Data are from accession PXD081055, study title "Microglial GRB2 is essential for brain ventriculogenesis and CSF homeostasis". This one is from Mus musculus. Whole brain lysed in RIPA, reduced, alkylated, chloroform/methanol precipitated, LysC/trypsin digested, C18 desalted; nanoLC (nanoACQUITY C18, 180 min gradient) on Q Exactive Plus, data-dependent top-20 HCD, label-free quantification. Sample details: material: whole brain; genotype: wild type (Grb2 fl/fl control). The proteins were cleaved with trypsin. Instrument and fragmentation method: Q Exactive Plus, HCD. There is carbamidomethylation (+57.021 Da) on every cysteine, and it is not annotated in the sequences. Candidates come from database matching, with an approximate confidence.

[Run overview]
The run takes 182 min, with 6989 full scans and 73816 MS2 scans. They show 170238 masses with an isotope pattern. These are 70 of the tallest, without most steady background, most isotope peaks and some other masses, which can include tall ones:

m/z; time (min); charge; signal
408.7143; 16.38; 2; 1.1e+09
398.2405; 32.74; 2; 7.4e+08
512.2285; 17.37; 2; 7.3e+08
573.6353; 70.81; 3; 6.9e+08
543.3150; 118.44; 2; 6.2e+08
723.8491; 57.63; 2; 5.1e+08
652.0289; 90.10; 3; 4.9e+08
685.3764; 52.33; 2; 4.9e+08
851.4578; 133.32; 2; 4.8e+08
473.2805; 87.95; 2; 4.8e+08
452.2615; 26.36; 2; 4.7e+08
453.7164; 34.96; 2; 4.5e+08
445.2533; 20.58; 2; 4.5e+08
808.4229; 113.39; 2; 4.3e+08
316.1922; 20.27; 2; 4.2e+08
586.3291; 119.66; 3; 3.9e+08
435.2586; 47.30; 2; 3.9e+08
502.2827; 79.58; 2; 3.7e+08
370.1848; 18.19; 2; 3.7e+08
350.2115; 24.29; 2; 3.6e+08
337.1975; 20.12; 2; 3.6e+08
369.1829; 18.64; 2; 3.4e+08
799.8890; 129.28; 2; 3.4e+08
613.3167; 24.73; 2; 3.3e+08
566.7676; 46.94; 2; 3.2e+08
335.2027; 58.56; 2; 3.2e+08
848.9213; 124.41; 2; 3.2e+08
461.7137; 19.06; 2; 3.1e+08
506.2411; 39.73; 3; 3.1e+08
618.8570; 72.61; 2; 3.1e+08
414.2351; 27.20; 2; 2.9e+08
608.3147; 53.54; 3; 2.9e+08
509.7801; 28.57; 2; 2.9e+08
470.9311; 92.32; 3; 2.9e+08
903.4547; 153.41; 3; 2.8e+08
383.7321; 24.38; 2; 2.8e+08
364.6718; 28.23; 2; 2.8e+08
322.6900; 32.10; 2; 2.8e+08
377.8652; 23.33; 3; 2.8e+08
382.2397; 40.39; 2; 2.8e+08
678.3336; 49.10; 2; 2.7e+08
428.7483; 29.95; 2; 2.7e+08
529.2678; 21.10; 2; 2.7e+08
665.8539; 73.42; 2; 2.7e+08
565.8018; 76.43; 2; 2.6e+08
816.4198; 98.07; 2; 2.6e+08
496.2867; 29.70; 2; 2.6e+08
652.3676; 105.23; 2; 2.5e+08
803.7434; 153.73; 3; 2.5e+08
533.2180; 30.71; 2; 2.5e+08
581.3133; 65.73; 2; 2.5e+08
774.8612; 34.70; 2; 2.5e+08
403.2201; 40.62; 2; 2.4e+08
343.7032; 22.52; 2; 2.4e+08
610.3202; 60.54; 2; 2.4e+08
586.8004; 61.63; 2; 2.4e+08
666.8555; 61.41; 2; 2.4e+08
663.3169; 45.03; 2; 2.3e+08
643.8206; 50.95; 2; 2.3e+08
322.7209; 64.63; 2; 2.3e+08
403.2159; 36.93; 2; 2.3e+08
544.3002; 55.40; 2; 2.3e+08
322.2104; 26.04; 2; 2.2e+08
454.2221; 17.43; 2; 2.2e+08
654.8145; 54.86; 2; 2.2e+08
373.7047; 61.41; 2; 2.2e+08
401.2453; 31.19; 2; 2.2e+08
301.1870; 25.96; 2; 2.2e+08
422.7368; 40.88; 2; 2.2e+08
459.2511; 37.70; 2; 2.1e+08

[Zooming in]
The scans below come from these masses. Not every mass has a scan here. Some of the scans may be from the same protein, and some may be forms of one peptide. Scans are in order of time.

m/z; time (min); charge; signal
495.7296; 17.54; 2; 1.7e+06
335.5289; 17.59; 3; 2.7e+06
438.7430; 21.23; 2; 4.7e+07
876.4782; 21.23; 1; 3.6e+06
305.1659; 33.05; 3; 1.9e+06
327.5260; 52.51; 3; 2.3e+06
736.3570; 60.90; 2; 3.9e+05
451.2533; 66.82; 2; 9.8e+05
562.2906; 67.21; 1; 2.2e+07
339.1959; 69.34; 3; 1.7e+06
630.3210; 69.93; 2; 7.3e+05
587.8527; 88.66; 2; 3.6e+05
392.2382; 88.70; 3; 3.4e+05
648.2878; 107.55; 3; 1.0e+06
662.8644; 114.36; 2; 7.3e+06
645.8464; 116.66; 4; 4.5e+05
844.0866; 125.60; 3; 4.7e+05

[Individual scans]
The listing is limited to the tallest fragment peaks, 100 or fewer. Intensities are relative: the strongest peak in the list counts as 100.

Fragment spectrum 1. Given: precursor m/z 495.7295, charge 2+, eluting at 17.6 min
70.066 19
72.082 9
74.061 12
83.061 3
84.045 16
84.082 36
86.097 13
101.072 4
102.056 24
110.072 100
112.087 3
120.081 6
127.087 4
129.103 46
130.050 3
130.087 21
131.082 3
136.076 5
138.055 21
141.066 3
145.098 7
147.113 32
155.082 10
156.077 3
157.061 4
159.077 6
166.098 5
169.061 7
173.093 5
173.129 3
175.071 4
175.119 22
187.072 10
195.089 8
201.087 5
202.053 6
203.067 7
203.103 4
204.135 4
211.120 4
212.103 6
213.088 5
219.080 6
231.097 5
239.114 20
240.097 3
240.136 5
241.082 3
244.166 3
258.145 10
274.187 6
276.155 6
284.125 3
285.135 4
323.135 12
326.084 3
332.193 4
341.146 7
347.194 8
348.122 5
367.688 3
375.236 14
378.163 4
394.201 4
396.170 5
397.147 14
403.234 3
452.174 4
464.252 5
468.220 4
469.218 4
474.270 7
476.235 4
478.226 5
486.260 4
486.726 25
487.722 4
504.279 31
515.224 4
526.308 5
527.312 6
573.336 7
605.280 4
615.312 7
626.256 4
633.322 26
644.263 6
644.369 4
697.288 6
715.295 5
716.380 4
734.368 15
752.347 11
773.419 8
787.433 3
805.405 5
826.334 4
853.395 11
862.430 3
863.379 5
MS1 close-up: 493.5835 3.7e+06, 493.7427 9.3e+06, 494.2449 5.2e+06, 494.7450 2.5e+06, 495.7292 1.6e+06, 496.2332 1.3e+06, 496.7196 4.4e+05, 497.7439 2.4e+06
Peaks accounted for: y_1+ +K (147.113) | y_2+ +E (276.155) | y_3+ +A (347.194) | y_4+ +E (476.235) | y_5+ +E (605.280) | y_6+ +F (752.347) | y_7+ +T (853.395) | b_2+ +HT (239.114) | b_4+ +FE (515.224) | b_5+ +E (644.263) | y_1-H2O+ (129.103) | y_1-NH3+ (130.087) | y_2-H2O+ (258.145) | b_5-H2O+ (626.256) | b_6-H2O+ (697.288) | b_7-H2O+ (826.334) | a_2+ (211.120) | prec-H2O++ (486.726) | TFE internal (378.163) | immonium T (74.061) | immonium E-H2O (84.045) | immonium K-NH3 (84.082) | immonium E (102.056) | immonium H (110.072) | immonium F (120.081)
Best match: HTFEEAEK (prob. 99%)
Source protein: Serine/threonine-protein kinase mTOR (Mtor, Q9JLN9)

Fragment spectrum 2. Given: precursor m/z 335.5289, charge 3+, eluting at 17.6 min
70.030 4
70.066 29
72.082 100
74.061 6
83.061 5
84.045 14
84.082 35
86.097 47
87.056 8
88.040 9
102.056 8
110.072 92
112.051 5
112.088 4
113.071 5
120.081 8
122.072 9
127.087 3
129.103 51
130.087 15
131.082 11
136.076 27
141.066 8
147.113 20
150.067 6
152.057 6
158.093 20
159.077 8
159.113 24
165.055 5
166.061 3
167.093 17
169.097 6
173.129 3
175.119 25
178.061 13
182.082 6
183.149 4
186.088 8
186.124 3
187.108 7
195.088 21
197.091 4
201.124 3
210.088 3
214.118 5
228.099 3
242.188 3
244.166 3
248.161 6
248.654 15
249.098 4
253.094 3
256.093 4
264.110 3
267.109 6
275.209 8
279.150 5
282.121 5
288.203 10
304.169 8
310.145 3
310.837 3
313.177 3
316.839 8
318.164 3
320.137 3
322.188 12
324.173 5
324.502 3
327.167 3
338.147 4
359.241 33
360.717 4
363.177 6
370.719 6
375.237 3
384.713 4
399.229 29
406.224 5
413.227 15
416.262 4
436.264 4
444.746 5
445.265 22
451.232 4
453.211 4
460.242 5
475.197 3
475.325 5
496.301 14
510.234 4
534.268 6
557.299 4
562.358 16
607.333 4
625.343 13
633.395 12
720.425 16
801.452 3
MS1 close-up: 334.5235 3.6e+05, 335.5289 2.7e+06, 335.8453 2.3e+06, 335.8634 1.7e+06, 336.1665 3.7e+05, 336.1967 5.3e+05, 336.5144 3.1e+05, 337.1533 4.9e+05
Peaks accounted for: y_1+ +K (147.113) | y_1++ (74.061) | y_2+ +K (275.209) | y_4+ +SL (475.325) | y_5+ +S (562.358) | y_6+ +A (633.395) | y_7+ +S (720.425) | y_7++ (360.717) | b_2+ +VN (214.118) | y_1-H2O+ (129.103) | y_1-NH3+ (130.087) | y_9-NH3++ (444.746) | b_2-NH3+ (197.091) | a_2+ (186.124) | immonium V (72.082) | immonium K-NH3 (84.082) | immonium L/I (86.097) | immonium N (87.056)
Best match: VNASASSLKK (prob. 99%)
Source protein: Fascin (Fscn1, Q61553)
Probable co-eluting peptide: GHSVEHALR, 3+, precursor 335.85. Ions: y_1+ (175.119) | b_2+ (195.088) | b_3+ (282.121) | y_2+ (288.203) | y_3+ (359.241) | y_4+ (496.301) | b_5+ (510.234) | y_5+ (625.343)

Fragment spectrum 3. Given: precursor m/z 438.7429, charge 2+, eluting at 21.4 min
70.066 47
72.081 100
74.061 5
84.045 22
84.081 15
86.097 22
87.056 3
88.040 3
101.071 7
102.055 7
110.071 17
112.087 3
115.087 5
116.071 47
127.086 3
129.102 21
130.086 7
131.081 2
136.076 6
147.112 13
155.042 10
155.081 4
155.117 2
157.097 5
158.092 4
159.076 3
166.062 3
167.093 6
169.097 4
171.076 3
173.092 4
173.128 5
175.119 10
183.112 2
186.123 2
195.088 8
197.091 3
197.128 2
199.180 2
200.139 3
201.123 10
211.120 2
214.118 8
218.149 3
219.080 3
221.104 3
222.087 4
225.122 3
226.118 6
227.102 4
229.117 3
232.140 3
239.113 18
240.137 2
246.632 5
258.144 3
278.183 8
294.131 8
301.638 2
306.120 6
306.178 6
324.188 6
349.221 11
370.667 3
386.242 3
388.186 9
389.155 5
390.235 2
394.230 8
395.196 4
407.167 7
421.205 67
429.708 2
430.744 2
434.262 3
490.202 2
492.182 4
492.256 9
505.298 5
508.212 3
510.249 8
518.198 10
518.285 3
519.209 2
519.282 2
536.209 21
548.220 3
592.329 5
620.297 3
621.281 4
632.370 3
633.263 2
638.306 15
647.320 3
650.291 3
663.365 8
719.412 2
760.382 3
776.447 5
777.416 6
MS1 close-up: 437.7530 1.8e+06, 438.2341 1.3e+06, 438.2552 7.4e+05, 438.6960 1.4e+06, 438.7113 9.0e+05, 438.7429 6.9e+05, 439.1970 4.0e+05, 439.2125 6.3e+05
Compared with scan 2, the neutral mass is about 128.09 Da lighter. The peaks in common include that scan's b_2+ and y_1+. Moved by the same mass: scan 2's y_5+ to 434.262 (y_4+ here), y_6+ to 505.298 (y_5+ here), y_7+ to 592.329 (y_6+ here).
Peaks accounted for: y_1+ +K (147.112) | y_4+ +SSL (434.262) | y_5+ +A (505.298) | y_6+ +S (592.329) | y_7+ +A (663.365) | y_8+ +N (777.416) | b_2+ +VN (214.118) | y_1-H2O+ (129.102) | y_1-NH3+ (130.086) | y_8-NH3+ (760.382) | b_2-NH3+ (197.091) | a_2+ (186.123) | immonium V (72.081) | immonium K-NH3 (84.081) | immonium L/I (86.097) | immonium N (87.056)
Best match: VNASASSLK (prob. 99%)
Source protein: Fascin (Fscn1, Q61553)

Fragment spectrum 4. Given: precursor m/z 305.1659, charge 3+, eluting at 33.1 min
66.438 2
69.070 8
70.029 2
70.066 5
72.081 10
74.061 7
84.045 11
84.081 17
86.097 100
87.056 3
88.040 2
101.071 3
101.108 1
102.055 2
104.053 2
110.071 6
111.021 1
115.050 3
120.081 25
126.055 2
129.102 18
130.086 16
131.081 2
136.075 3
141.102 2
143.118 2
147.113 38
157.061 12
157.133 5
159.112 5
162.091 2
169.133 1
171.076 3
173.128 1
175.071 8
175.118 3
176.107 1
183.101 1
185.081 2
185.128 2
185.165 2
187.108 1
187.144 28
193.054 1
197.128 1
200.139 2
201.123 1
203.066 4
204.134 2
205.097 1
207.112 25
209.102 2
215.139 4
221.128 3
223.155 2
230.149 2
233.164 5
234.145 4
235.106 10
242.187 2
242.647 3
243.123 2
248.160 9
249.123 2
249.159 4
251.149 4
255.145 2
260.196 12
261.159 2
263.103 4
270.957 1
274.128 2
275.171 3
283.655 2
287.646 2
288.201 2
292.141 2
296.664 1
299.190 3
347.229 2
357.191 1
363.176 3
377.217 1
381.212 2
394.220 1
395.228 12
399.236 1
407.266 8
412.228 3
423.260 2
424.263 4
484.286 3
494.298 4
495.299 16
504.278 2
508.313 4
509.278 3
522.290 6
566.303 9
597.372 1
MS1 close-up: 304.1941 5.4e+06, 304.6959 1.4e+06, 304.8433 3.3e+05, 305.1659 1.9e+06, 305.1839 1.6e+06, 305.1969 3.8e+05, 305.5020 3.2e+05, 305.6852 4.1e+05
Peaks accounted for: y_1+ +K (147.113) | y_1++ (74.061) | y_2+ +N (261.159) | y_2++ (131.081) | y_4+ +FT (509.278) | y_4++ (255.145) | y_5+ +G (566.303) | y_5++ (283.655) | y_6++ +F (357.191) | b_2+ +SL (201.123) | y_1-H2O+ (129.102) | y_1-NH3+ (130.086) | a_2+ (173.128) | immonium K-NH3 (84.081) | immonium L/I (86.097) | immonium N (87.056) | immonium K (101.108) | immonium F (120.081)
Best match: SLFGFTNK (prob. 85%); else none of these (prob. 15%)
Source protein: Isoform 5 of Formin-1 (Fmn1, Q05860-5)

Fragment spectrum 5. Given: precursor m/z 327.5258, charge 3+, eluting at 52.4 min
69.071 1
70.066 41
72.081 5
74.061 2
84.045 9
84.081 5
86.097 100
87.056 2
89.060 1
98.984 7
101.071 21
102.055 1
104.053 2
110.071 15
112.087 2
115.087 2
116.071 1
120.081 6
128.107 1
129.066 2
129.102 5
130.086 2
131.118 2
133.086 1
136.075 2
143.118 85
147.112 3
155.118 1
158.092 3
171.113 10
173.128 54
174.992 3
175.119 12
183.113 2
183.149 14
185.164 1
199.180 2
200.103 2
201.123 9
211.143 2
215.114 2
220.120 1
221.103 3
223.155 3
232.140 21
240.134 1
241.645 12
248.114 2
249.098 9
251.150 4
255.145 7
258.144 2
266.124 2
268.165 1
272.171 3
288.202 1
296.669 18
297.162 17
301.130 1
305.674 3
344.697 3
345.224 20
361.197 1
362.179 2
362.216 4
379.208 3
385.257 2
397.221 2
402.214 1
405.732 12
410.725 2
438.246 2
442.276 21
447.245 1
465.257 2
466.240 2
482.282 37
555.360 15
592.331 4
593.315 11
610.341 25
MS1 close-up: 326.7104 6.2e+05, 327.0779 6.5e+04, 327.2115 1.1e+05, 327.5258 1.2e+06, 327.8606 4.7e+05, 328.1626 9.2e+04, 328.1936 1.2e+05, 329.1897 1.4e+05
Peaks accounted for: y_1+ +R (175.119) | y_2+ +G (232.140) | y_3+ +I (345.224) | y_4+ +H (482.282) | y_4++ (241.645) | y_5+ +Q (610.341) | y_5++ (305.674) | y_6++ +L (362.216) | y_7++ +S (405.732) | b_2+ +GL (171.113) | b_3+ +S (258.144) | y_1-NH3+ (158.092) | y_2-NH3+ (215.114) | y_4-NH3+ (465.257) | y_5-NH3+ (593.315) | y_5-NH3++ (297.162) | y_7-NH3++ (397.221) | b_3-H2O+ (240.134) | a_2+ (143.118) | LS-CO internal (173.128) | LS-H2O internal (183.113) | LS internal (201.123) | HI-CO internal (223.155) | HI internal (251.150) | QH internal (266.124) | LQH internal (379.208) | SLQH internal (466.240) | immonium Q-NH3 (84.045) | immonium L/I (86.097) | immonium Q (101.071) | immonium H (110.071) | immonium R-NH3 (112.087)
Best match: GLSLQHIGR (prob. 90%)

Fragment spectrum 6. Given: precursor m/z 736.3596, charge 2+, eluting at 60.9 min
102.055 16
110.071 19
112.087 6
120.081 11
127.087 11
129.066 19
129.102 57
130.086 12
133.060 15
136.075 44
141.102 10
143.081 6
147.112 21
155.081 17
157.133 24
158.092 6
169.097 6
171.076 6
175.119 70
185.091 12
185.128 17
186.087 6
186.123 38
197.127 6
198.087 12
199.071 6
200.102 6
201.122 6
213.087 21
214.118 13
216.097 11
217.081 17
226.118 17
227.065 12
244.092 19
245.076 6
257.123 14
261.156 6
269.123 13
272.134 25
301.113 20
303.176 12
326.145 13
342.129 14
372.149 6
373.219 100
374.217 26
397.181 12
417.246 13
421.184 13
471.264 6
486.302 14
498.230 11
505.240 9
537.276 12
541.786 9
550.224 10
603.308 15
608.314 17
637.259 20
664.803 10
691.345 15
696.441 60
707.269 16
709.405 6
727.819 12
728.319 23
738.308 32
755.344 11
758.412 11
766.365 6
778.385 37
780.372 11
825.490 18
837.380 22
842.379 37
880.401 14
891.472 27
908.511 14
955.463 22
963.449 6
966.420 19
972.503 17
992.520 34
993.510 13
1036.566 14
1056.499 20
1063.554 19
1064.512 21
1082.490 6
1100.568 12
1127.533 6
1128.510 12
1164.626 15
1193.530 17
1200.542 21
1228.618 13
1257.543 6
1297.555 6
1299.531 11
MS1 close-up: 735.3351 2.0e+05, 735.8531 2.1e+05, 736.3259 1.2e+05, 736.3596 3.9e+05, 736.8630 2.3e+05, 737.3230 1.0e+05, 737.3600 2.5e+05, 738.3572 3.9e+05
Peaks accounted for: y_1+ +R (175.119) | y_3+ +PT (373.219) | y_4+ +L (486.302) | y_6+ +PL (696.441) | y_7+ +E (825.490) | y_8+ +M[Oxidation] (972.503) | y_9+ +Q (1100.568) | y_11+ +GA (1228.618) | b_2+ +DQ (244.092) | b_3+ +G (301.113) | b_4+ +A (372.149) | y_1-NH3+ (158.092) | y_9-H2O++ (541.786) | y_11-CH4SO+ (1164.626) | b_2-NH3+ (227.065) | b_10-NH3+ (1082.490) | a_2+ (216.097) | immonium E (102.055) | immonium R-NH3 (112.087)
Best match: DQGAQM[Oxidation]EPLLPTR (prob. 90%)
Source protein: Sodium-driven chloride bicarbonate exchanger (Slc4a10, Q5DTL9)
Probable co-eluting peptide: AGAGSATLSM[Oxidation]AYAGAR, 2+, precursor 735.85. Ions: b_2+ (129.066) | b_3+ (200.102) | b_4+ (257.123) | y_3+ (303.176) | y_5+ (537.276) | y_6+ (608.314) | y_7+ (755.344) | y_8+ (842.379) | y_9+ (955.463)

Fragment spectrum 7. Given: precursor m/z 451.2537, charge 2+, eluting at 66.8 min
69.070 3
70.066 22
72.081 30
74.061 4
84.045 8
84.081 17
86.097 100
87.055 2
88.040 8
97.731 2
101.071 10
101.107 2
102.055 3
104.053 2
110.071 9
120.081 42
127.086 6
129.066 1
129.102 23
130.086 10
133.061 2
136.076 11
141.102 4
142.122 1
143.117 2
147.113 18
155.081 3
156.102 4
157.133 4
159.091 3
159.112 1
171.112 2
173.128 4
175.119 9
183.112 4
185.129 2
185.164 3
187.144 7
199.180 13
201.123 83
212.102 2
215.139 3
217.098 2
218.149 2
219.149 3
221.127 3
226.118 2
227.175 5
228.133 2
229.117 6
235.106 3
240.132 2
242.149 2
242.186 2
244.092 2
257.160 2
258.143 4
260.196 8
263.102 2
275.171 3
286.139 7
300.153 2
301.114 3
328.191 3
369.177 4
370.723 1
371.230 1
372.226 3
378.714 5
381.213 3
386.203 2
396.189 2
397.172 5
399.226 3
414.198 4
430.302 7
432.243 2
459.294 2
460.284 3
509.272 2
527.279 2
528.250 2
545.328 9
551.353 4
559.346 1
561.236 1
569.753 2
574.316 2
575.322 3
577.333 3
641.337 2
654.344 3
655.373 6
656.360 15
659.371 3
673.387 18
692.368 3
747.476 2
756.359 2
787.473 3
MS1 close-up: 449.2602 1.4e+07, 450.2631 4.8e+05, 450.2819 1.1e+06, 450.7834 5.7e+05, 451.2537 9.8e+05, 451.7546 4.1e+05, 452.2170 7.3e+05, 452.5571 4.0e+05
Peaks accounted for: y_1+ +K (147.113) | y_2+ +L (260.196) | y_4+ +GL (430.302) | y_5+ +D (545.328) | y_6+ +Q (673.387) | b_2+ +DI (229.117) | y_1-H2O+ (129.102) | y_1-NH3+ (130.086) | y_2-H2O+ (242.186) | y_6-H2O+ (655.373) | y_6-NH3+ (656.360) | y_6-H2O++ (328.191) | a_1+ (88.040) | a_2+ (201.123) | GL-CO internal (143.117) | GL internal (171.112) | LL-CO internal (199.180) | LL internal (227.175) | IQ internal (242.149) | QD internal (244.092) | DGL internal (286.139) | QDG internal (301.114) | DGLL internal (399.226) | IQDG internal (414.198) | immonium Q-NH3 (84.045) | immonium K-NH3 (84.081) | immonium L/I (86.097) | immonium Q (101.071) | immonium K (101.107)
Best match: DIQDGLLK (prob. 99%)
Source protein: Serine/threonine-protein kinase mTOR (Mtor, Q9JLN9)

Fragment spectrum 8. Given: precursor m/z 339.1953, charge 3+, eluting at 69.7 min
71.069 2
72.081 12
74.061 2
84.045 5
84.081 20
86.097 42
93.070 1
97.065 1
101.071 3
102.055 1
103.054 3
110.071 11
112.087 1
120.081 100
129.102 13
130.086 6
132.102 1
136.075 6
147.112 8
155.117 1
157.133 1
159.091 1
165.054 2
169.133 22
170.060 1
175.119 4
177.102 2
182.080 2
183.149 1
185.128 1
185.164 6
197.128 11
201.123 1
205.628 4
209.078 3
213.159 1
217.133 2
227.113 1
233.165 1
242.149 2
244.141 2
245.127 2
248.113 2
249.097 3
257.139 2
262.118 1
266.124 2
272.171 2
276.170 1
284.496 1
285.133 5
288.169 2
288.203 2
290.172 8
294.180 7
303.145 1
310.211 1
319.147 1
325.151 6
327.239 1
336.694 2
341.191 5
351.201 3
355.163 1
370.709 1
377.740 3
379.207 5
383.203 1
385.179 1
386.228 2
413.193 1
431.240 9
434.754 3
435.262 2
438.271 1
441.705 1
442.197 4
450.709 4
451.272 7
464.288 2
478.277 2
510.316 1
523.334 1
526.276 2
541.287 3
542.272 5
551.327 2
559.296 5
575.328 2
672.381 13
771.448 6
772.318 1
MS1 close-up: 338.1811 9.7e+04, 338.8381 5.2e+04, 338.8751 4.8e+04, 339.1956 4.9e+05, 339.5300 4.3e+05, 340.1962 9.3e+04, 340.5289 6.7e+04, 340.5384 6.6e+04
Peaks accounted for: y_1+ +K (147.112) | y_1++ (74.061) | y_2+ +F (294.180) | y_3+ +H (431.240) | y_4+ +Q (559.296) | y_5+ +I (672.381) | y_5++ (336.694) | y_6+ +V (771.448) | y_6++ (386.228) | y_7++ +P (434.754) | y_7+++ (290.172) | b_2+ +FP (245.127) | y_1-H2O+ (129.102) | y_1-NH3+ (130.086) | y_2-H2O+ (276.170) | y_4-H2O+ (541.287) | y_4-NH3+ (542.272) | a_2+ (217.133) | PV-CO internal (169.133) | VI-CO internal (185.164) | PV internal (197.128) | VI internal (213.159) | IQ internal (242.149) | HF-CO internal (257.139) | QH internal (266.124) | HF internal (285.133) | PVI internal (310.211) | IQH internal (379.207) | QHF internal (413.193) | PVIQ internal (438.271) | VIQH internal (478.277) | IQHF internal (526.276) | PVIQH internal (575.328) | immonium V (72.081) | immonium Q-NH3 (84.045) | immonium K-NH3 (84.081) | immonium L/I (86.097) | immonium Q (101.071) | immonium H (110.071) | immonium F (120.081)
Best match: FPVIQHFK (prob. 99%)
Source protein: Serine/threonine-protein phosphatase 2A activator (Ptpa, P58389)

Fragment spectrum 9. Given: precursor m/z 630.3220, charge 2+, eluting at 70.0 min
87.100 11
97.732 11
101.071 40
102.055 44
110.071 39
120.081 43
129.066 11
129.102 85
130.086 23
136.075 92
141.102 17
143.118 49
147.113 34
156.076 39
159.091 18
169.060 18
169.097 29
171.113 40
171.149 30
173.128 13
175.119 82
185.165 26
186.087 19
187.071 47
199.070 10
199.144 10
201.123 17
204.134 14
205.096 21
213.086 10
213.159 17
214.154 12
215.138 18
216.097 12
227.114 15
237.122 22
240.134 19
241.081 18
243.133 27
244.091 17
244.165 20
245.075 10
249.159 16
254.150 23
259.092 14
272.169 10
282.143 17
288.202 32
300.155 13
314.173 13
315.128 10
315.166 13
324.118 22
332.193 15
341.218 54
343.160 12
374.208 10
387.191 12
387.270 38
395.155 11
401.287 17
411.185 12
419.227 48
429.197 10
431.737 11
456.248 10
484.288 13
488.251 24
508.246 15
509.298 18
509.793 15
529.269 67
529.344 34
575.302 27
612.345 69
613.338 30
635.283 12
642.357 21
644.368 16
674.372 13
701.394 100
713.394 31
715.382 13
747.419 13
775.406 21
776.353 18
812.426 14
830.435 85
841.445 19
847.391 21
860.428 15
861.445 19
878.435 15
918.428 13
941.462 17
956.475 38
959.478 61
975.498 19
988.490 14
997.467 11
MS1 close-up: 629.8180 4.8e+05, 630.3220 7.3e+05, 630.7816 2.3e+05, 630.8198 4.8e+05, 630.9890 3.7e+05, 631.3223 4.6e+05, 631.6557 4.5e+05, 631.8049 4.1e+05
Peaks accounted for: y_1+ +R (175.119) | y_4+ +PQE (529.269) | y_5+ +L (642.357) | y_6+ +A (713.394) | y_7+ +Q (841.445) | b_2+ +FG (205.096) | b_9+ (956.475) | immonium Q (101.071) | immonium E (102.055) | immonium F (120.081)
Best match: FGVDQALPQER (prob. 90%)
Source protein: Dip2c protein (Dip2c, B7ZMZ7)
Probable co-eluting peptide: EGLEEGDQILR, 2+, precursor 629.82. Ions: b_2+ (187.071) | y_2+ (288.202) | b_3+ (300.155) | y_3+ (401.287) | b_4+ (429.197) | y_4+ (529.344) | y_5+ (644.368) | y_6+ (701.394) | y_7+ (830.435) | y_8+ (959.478)

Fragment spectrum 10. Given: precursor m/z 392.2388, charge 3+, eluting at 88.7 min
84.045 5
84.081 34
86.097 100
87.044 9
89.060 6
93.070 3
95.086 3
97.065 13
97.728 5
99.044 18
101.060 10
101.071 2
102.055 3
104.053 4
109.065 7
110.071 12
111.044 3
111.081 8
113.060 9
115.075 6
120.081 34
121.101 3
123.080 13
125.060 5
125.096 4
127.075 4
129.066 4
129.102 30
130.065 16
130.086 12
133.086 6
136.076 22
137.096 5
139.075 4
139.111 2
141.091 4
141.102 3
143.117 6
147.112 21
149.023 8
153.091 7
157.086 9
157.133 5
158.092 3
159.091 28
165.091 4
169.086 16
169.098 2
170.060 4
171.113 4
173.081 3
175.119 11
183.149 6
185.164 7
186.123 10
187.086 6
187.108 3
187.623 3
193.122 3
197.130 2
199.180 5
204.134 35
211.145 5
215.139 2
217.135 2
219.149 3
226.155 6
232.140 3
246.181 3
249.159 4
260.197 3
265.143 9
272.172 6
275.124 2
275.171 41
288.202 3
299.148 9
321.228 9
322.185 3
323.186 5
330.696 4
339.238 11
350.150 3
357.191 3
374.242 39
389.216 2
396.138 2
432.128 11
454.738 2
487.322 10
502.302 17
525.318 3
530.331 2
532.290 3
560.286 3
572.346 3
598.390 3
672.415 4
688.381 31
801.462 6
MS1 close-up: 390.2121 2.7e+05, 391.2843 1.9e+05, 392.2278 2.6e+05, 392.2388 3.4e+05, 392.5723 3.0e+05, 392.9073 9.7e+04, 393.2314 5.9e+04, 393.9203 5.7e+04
Peaks accounted for: y_1+ +K (147.112) | y_2+ +G (204.134) | y_3+ +A (275.171) | y_4+ +V (374.242) | y_4++ (187.623) | y_5+ +I (487.322) | b_2+ +KP (226.155) | b_3+ +I (339.238) | b_4+ +Y (502.302) | b_5+ +W (688.381) | b_6+ +I (801.462) | y_1-H2O+ (129.102) | y_1-NH3+ (130.086) | y_2-H2O+ (186.123) | y_2-NH3+ (187.108) | b_3-H2O+ (321.228) | AG-CO internal (101.071) | AG internal (129.066) | VA-CO internal (143.117) | VA internal (171.113) | PI-CO internal (183.149) | PI internal (211.145) | YW internal (350.150) | PIYW internal (560.286) | immonium K-NH3 (84.081) | immonium L/I (86.097) | immonium Y (136.076) | immonium W (159.091)
Best match: KPIYWIVAGK (prob. 99%)
Source protein: Syndetin (Vps50, Q8CI71)

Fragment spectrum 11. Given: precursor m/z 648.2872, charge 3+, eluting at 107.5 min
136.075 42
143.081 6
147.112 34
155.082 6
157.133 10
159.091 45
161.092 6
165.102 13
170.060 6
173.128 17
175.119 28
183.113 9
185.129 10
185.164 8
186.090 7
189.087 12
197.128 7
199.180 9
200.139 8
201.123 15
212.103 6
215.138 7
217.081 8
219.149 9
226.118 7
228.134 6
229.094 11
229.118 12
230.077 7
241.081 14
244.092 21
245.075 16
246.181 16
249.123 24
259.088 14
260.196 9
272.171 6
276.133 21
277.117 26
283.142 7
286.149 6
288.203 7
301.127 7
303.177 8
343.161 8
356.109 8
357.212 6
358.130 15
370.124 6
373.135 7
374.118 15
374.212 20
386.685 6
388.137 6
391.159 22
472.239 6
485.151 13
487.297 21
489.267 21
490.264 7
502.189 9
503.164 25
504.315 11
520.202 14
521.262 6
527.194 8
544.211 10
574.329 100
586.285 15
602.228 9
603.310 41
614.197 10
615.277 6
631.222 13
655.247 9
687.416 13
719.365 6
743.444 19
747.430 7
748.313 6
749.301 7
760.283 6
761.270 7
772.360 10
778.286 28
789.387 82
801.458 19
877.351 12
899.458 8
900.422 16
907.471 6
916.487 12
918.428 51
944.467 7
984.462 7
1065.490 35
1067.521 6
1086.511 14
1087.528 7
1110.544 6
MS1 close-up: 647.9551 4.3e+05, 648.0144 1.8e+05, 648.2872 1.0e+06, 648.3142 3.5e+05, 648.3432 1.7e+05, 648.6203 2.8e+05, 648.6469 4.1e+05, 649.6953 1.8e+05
Peaks accounted for: -
Best match: none found
Seems to contain ions of: TSIDAYDNFDNISLAQR, 3+, precursor 648.31. Ions: y_1+ (175.119) | b_2+ (189.087) | y_2+ (303.177) | y_3+ (374.212) | y_4+ (487.297) | y_5+ (574.329) | y_6+ (687.416) | y_7+ (801.458) | y_8+ (916.487)

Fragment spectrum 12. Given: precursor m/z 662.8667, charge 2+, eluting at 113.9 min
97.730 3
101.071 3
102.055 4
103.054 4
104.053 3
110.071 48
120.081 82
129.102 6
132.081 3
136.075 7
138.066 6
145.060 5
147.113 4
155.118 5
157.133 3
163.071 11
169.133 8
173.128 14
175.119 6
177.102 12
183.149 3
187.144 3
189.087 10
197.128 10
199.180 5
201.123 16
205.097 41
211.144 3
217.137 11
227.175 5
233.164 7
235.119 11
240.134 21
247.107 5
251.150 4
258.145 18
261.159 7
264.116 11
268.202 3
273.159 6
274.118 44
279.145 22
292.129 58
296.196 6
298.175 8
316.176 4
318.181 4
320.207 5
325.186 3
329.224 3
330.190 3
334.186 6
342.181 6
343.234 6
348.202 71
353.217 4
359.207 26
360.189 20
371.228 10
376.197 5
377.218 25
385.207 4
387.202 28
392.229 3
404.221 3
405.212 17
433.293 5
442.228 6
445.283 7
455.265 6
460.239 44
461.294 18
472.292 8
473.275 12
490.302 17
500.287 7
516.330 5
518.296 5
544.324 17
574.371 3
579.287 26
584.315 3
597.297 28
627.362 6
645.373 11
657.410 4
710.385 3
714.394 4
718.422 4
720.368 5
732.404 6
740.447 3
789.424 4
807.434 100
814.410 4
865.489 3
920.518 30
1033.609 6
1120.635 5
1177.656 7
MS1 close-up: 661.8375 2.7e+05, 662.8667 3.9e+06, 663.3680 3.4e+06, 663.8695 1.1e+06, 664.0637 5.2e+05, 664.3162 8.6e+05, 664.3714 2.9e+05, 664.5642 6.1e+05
Peaks accounted for: y_2+ +SG (163.071) | y_3+ +T (264.116) | y_5+ +PV (460.239) | y_6+ +H (597.297) | y_7+ +I (710.385) | y_8+ +P (807.434) | y_8++ (404.221) | y_9+ +L (920.518) | y_10+ +L (1033.609) | y_11+ +S (1120.635) | y_12+ +G (1177.656) | b_2+ +FG (205.097) | b_3+ +S (292.129) | b_4+ +L (405.212) | b_5+ +L (518.296) | b_8+ +PIH (865.489) | y_2-H2O+ (145.060) | y_5-H2O+ (442.228) | y_6-H2O+ (579.287) | y_8-H2O+ (789.424) | b_3-H2O+ (274.118) | b_4-H2O+ (387.202) | b_5-H2O+ (500.287) | a_2+ (177.102) | a_4+ (377.218) | a_5+ (490.302) | PV-CO internal (169.133) | SL-CO internal (173.128) | LP-CO internal (183.149) | TS internal (189.087) | PV internal (197.128) | LL-CO internal (199.180) | SL internal (201.123) | LP internal (211.144) | LL internal (227.175) | HP internal (235.119) | GSL-H2O internal (240.134) | IH internal (251.150) | GSL internal (258.145) | PVT internal (298.175) | HPV internal (334.186) | PIH internal (348.202) | GSLL internal (371.228) | PVTS internal (385.207) | PIHPV internal (544.324) | PIHPVT internal (645.373) | immonium H (110.071) | immonium F (120.081)
Best match: FGSLLPIHPVTSG (prob. 99%)
Source protein: Serine/threonine-protein phosphatase 2A activator (Ptpa, P58389)

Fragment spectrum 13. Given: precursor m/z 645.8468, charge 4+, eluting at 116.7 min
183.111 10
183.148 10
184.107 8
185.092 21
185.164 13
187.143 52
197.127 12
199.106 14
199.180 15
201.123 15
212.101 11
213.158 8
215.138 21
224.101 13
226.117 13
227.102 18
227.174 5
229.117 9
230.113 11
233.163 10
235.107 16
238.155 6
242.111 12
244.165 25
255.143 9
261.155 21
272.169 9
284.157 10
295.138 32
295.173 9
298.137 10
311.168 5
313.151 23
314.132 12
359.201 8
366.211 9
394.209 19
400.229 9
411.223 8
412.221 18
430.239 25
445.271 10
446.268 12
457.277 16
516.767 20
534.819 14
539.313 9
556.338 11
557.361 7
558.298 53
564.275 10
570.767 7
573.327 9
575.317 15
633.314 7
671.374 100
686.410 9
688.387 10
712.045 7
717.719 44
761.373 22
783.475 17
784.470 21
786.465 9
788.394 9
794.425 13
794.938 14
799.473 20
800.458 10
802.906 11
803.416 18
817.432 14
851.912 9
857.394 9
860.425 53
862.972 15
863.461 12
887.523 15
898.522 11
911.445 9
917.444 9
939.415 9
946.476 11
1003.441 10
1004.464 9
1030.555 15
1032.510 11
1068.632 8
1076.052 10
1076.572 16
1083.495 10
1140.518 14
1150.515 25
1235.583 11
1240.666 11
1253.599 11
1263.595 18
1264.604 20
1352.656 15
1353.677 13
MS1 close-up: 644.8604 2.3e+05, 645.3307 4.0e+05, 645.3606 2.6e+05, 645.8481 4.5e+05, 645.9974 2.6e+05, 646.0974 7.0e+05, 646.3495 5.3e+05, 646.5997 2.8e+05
Peaks accounted for: y_2+ +NK (261.155) | y_4+ +AL (445.271) | y_6+ +PE (671.374) | y_7+ +K (799.473) | y_7++ (400.229) | y_8+ +V (898.522) | y_10+ +GL (1068.632) | y_10++ (534.819) | y_12+ +GD (1240.666) | y_15++ +SFI (794.425) | y_16++ +H (862.972) | y_20++ (1076.052) | y_20+++ (717.719) | b_3+ +AGT (230.113) | b_3-H2O+ (212.101) | b_4-H2O+ (313.151) | b_5-H2O+ (412.221) | b_19-H2O++ (946.476) | PEA internal (298.137) | PES internal (314.132) | PEAL internal (411.223) | PESIH internal (564.275)
Best match: AGTTVPESIHSFIGDGLVKPEALNK (prob. 90%)
Source protein: Serine/threonine-protein kinase mTOR (Mtor, Q9JLN9)
Probable co-eluting peptide: TLDSWRDEFLIQASPR, 3+, precursor 645.33. Ions: b_2+ (215.138) | y_2+ (272.169) | y_3+ (359.201) | y_4+ (430.239) | y_5+ (558.298) | b_8+ (1003.441) | b_9+ (1150.515) | b_10+ (1263.595)

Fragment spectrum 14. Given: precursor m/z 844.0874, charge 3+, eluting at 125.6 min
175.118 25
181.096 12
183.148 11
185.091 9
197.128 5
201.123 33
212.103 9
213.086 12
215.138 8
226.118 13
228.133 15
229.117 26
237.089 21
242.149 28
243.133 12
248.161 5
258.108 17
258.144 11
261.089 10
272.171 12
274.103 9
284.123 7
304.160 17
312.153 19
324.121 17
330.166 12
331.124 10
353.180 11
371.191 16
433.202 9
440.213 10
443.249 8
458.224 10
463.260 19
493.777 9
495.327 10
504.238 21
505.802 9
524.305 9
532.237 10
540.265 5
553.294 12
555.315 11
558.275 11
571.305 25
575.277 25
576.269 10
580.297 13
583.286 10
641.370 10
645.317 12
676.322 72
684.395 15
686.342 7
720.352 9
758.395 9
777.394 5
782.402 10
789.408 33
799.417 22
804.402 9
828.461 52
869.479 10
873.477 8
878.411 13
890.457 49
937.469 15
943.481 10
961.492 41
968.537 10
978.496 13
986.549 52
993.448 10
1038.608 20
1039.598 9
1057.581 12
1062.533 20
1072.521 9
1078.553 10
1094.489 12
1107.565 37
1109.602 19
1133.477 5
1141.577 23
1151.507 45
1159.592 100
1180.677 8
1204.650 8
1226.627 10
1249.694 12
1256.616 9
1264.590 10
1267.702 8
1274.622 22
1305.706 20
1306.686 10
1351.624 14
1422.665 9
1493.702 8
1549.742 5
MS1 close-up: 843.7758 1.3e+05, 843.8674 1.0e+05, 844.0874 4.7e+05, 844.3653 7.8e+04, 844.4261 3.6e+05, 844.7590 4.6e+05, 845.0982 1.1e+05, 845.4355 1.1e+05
Peaks accounted for: y_1+ +R (175.118) | y_2+ +E (304.160) | y_3+ +E (433.202) | y_4+ +A (504.238) | y_5+ +A (575.277) | y_6+ +T (676.322) | y_7+ +L (789.408) | y_8+ +T (890.457) | y_9+ +A (961.492) | y_10+ +T (1062.533) | y_11+ +P (1159.592) | y_11++ (580.297) | y_12+ +D (1274.622) | b_2+ +IQ (242.149) | b_3+ +E (371.191) | b_4+ +S (458.224) | b_5+ +L (571.305) | b_6+ +I (684.395) | b_7+ +D (799.417) | y_9-H2O+ (943.481) | y_11-H2O+ (1141.577) | b_3-H2O+ (353.180) | b_4-H2O+ (440.213) | b_5-H2O+ (553.294) | EGS internal (274.103) | ADP internal (284.123) | ESL-H2O internal (312.153) | ESL internal (330.166) | GSAD internal (331.124) | ESLI internal (443.249)
Best match: IQESLIDLEGSADPTATLTAAEER (prob. 99%)
Source protein: Syndetin (Vps50, Q8CI71)
Probable co-eluting peptide: KGPLVFGEPIAASLGTDGTHYWSK, 3+, precursor 844.44. Ions: b_5+ (495.327) | y_4+ (583.286) | b_8+ (828.461) | y_7+ (878.411) | y_9+ (1094.489) | y_10+ (1151.507) | y_11+ (1264.590) | b_13+ (1267.702) | y_12+ (1351.624) | y_13+ (1422.665) | y_14+ (1493.702)

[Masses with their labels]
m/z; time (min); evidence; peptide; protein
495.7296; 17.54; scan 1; HTFEEAEK; Mtor
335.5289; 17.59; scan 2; VNASASSLKK; Fscn1
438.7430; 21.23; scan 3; VNASASSLK; Fscn1
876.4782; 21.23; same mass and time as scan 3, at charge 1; VNASASSLK; Fscn1
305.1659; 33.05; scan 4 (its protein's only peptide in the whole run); SLFGFTNK; Fmn1 (rests on one peptide)
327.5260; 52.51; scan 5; GLSLQHIGR; -
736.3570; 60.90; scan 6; DQGAQM[Oxidation]EPLLPTR; Slc4a10
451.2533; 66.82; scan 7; DIQDGLLK; Mtor
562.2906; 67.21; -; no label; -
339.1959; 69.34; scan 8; FPVIQHFK; Ptpa
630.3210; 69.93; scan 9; FGVDQALPQER; Dip2c
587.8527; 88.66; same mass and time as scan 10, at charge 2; KPIYWIVAGK; Vps50
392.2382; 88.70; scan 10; KPIYWIVAGK; Vps50
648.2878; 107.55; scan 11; no label; -
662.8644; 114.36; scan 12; FGSLLPIHPVTSG; Ptpa
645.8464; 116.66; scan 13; AGTTVPESIHSFIGDGLVKPEALNK; Mtor
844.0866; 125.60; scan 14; IQESLIDLEGSADPTATLTAAEER; Vps50

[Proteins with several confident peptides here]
- Scans 1, 7 and 13: 3 peptides of Serine/threonine-protein kinase mTOR (Mtor, Q9JLN9). These scans cover residues 236-243, 534-541 and 2471-2495 of its 2549 residues.
- Scans 2 and 3: 2 peptides of Fascin (Fscn1, Q61553). These scans cover residues 33-42 of its 493 residues.
- Scans 8 and 12: 2 peptides of Serine/threonine-protein phosphatase 2A activator (Ptpa, P58389). These scans cover residues 303-323 of its 323 residues.
- Scans 10 and 14: 2 peptides of Syndetin (Vps50, Q8CI71). These scans cover residues 679-702 and 778-787 of its 964 residues.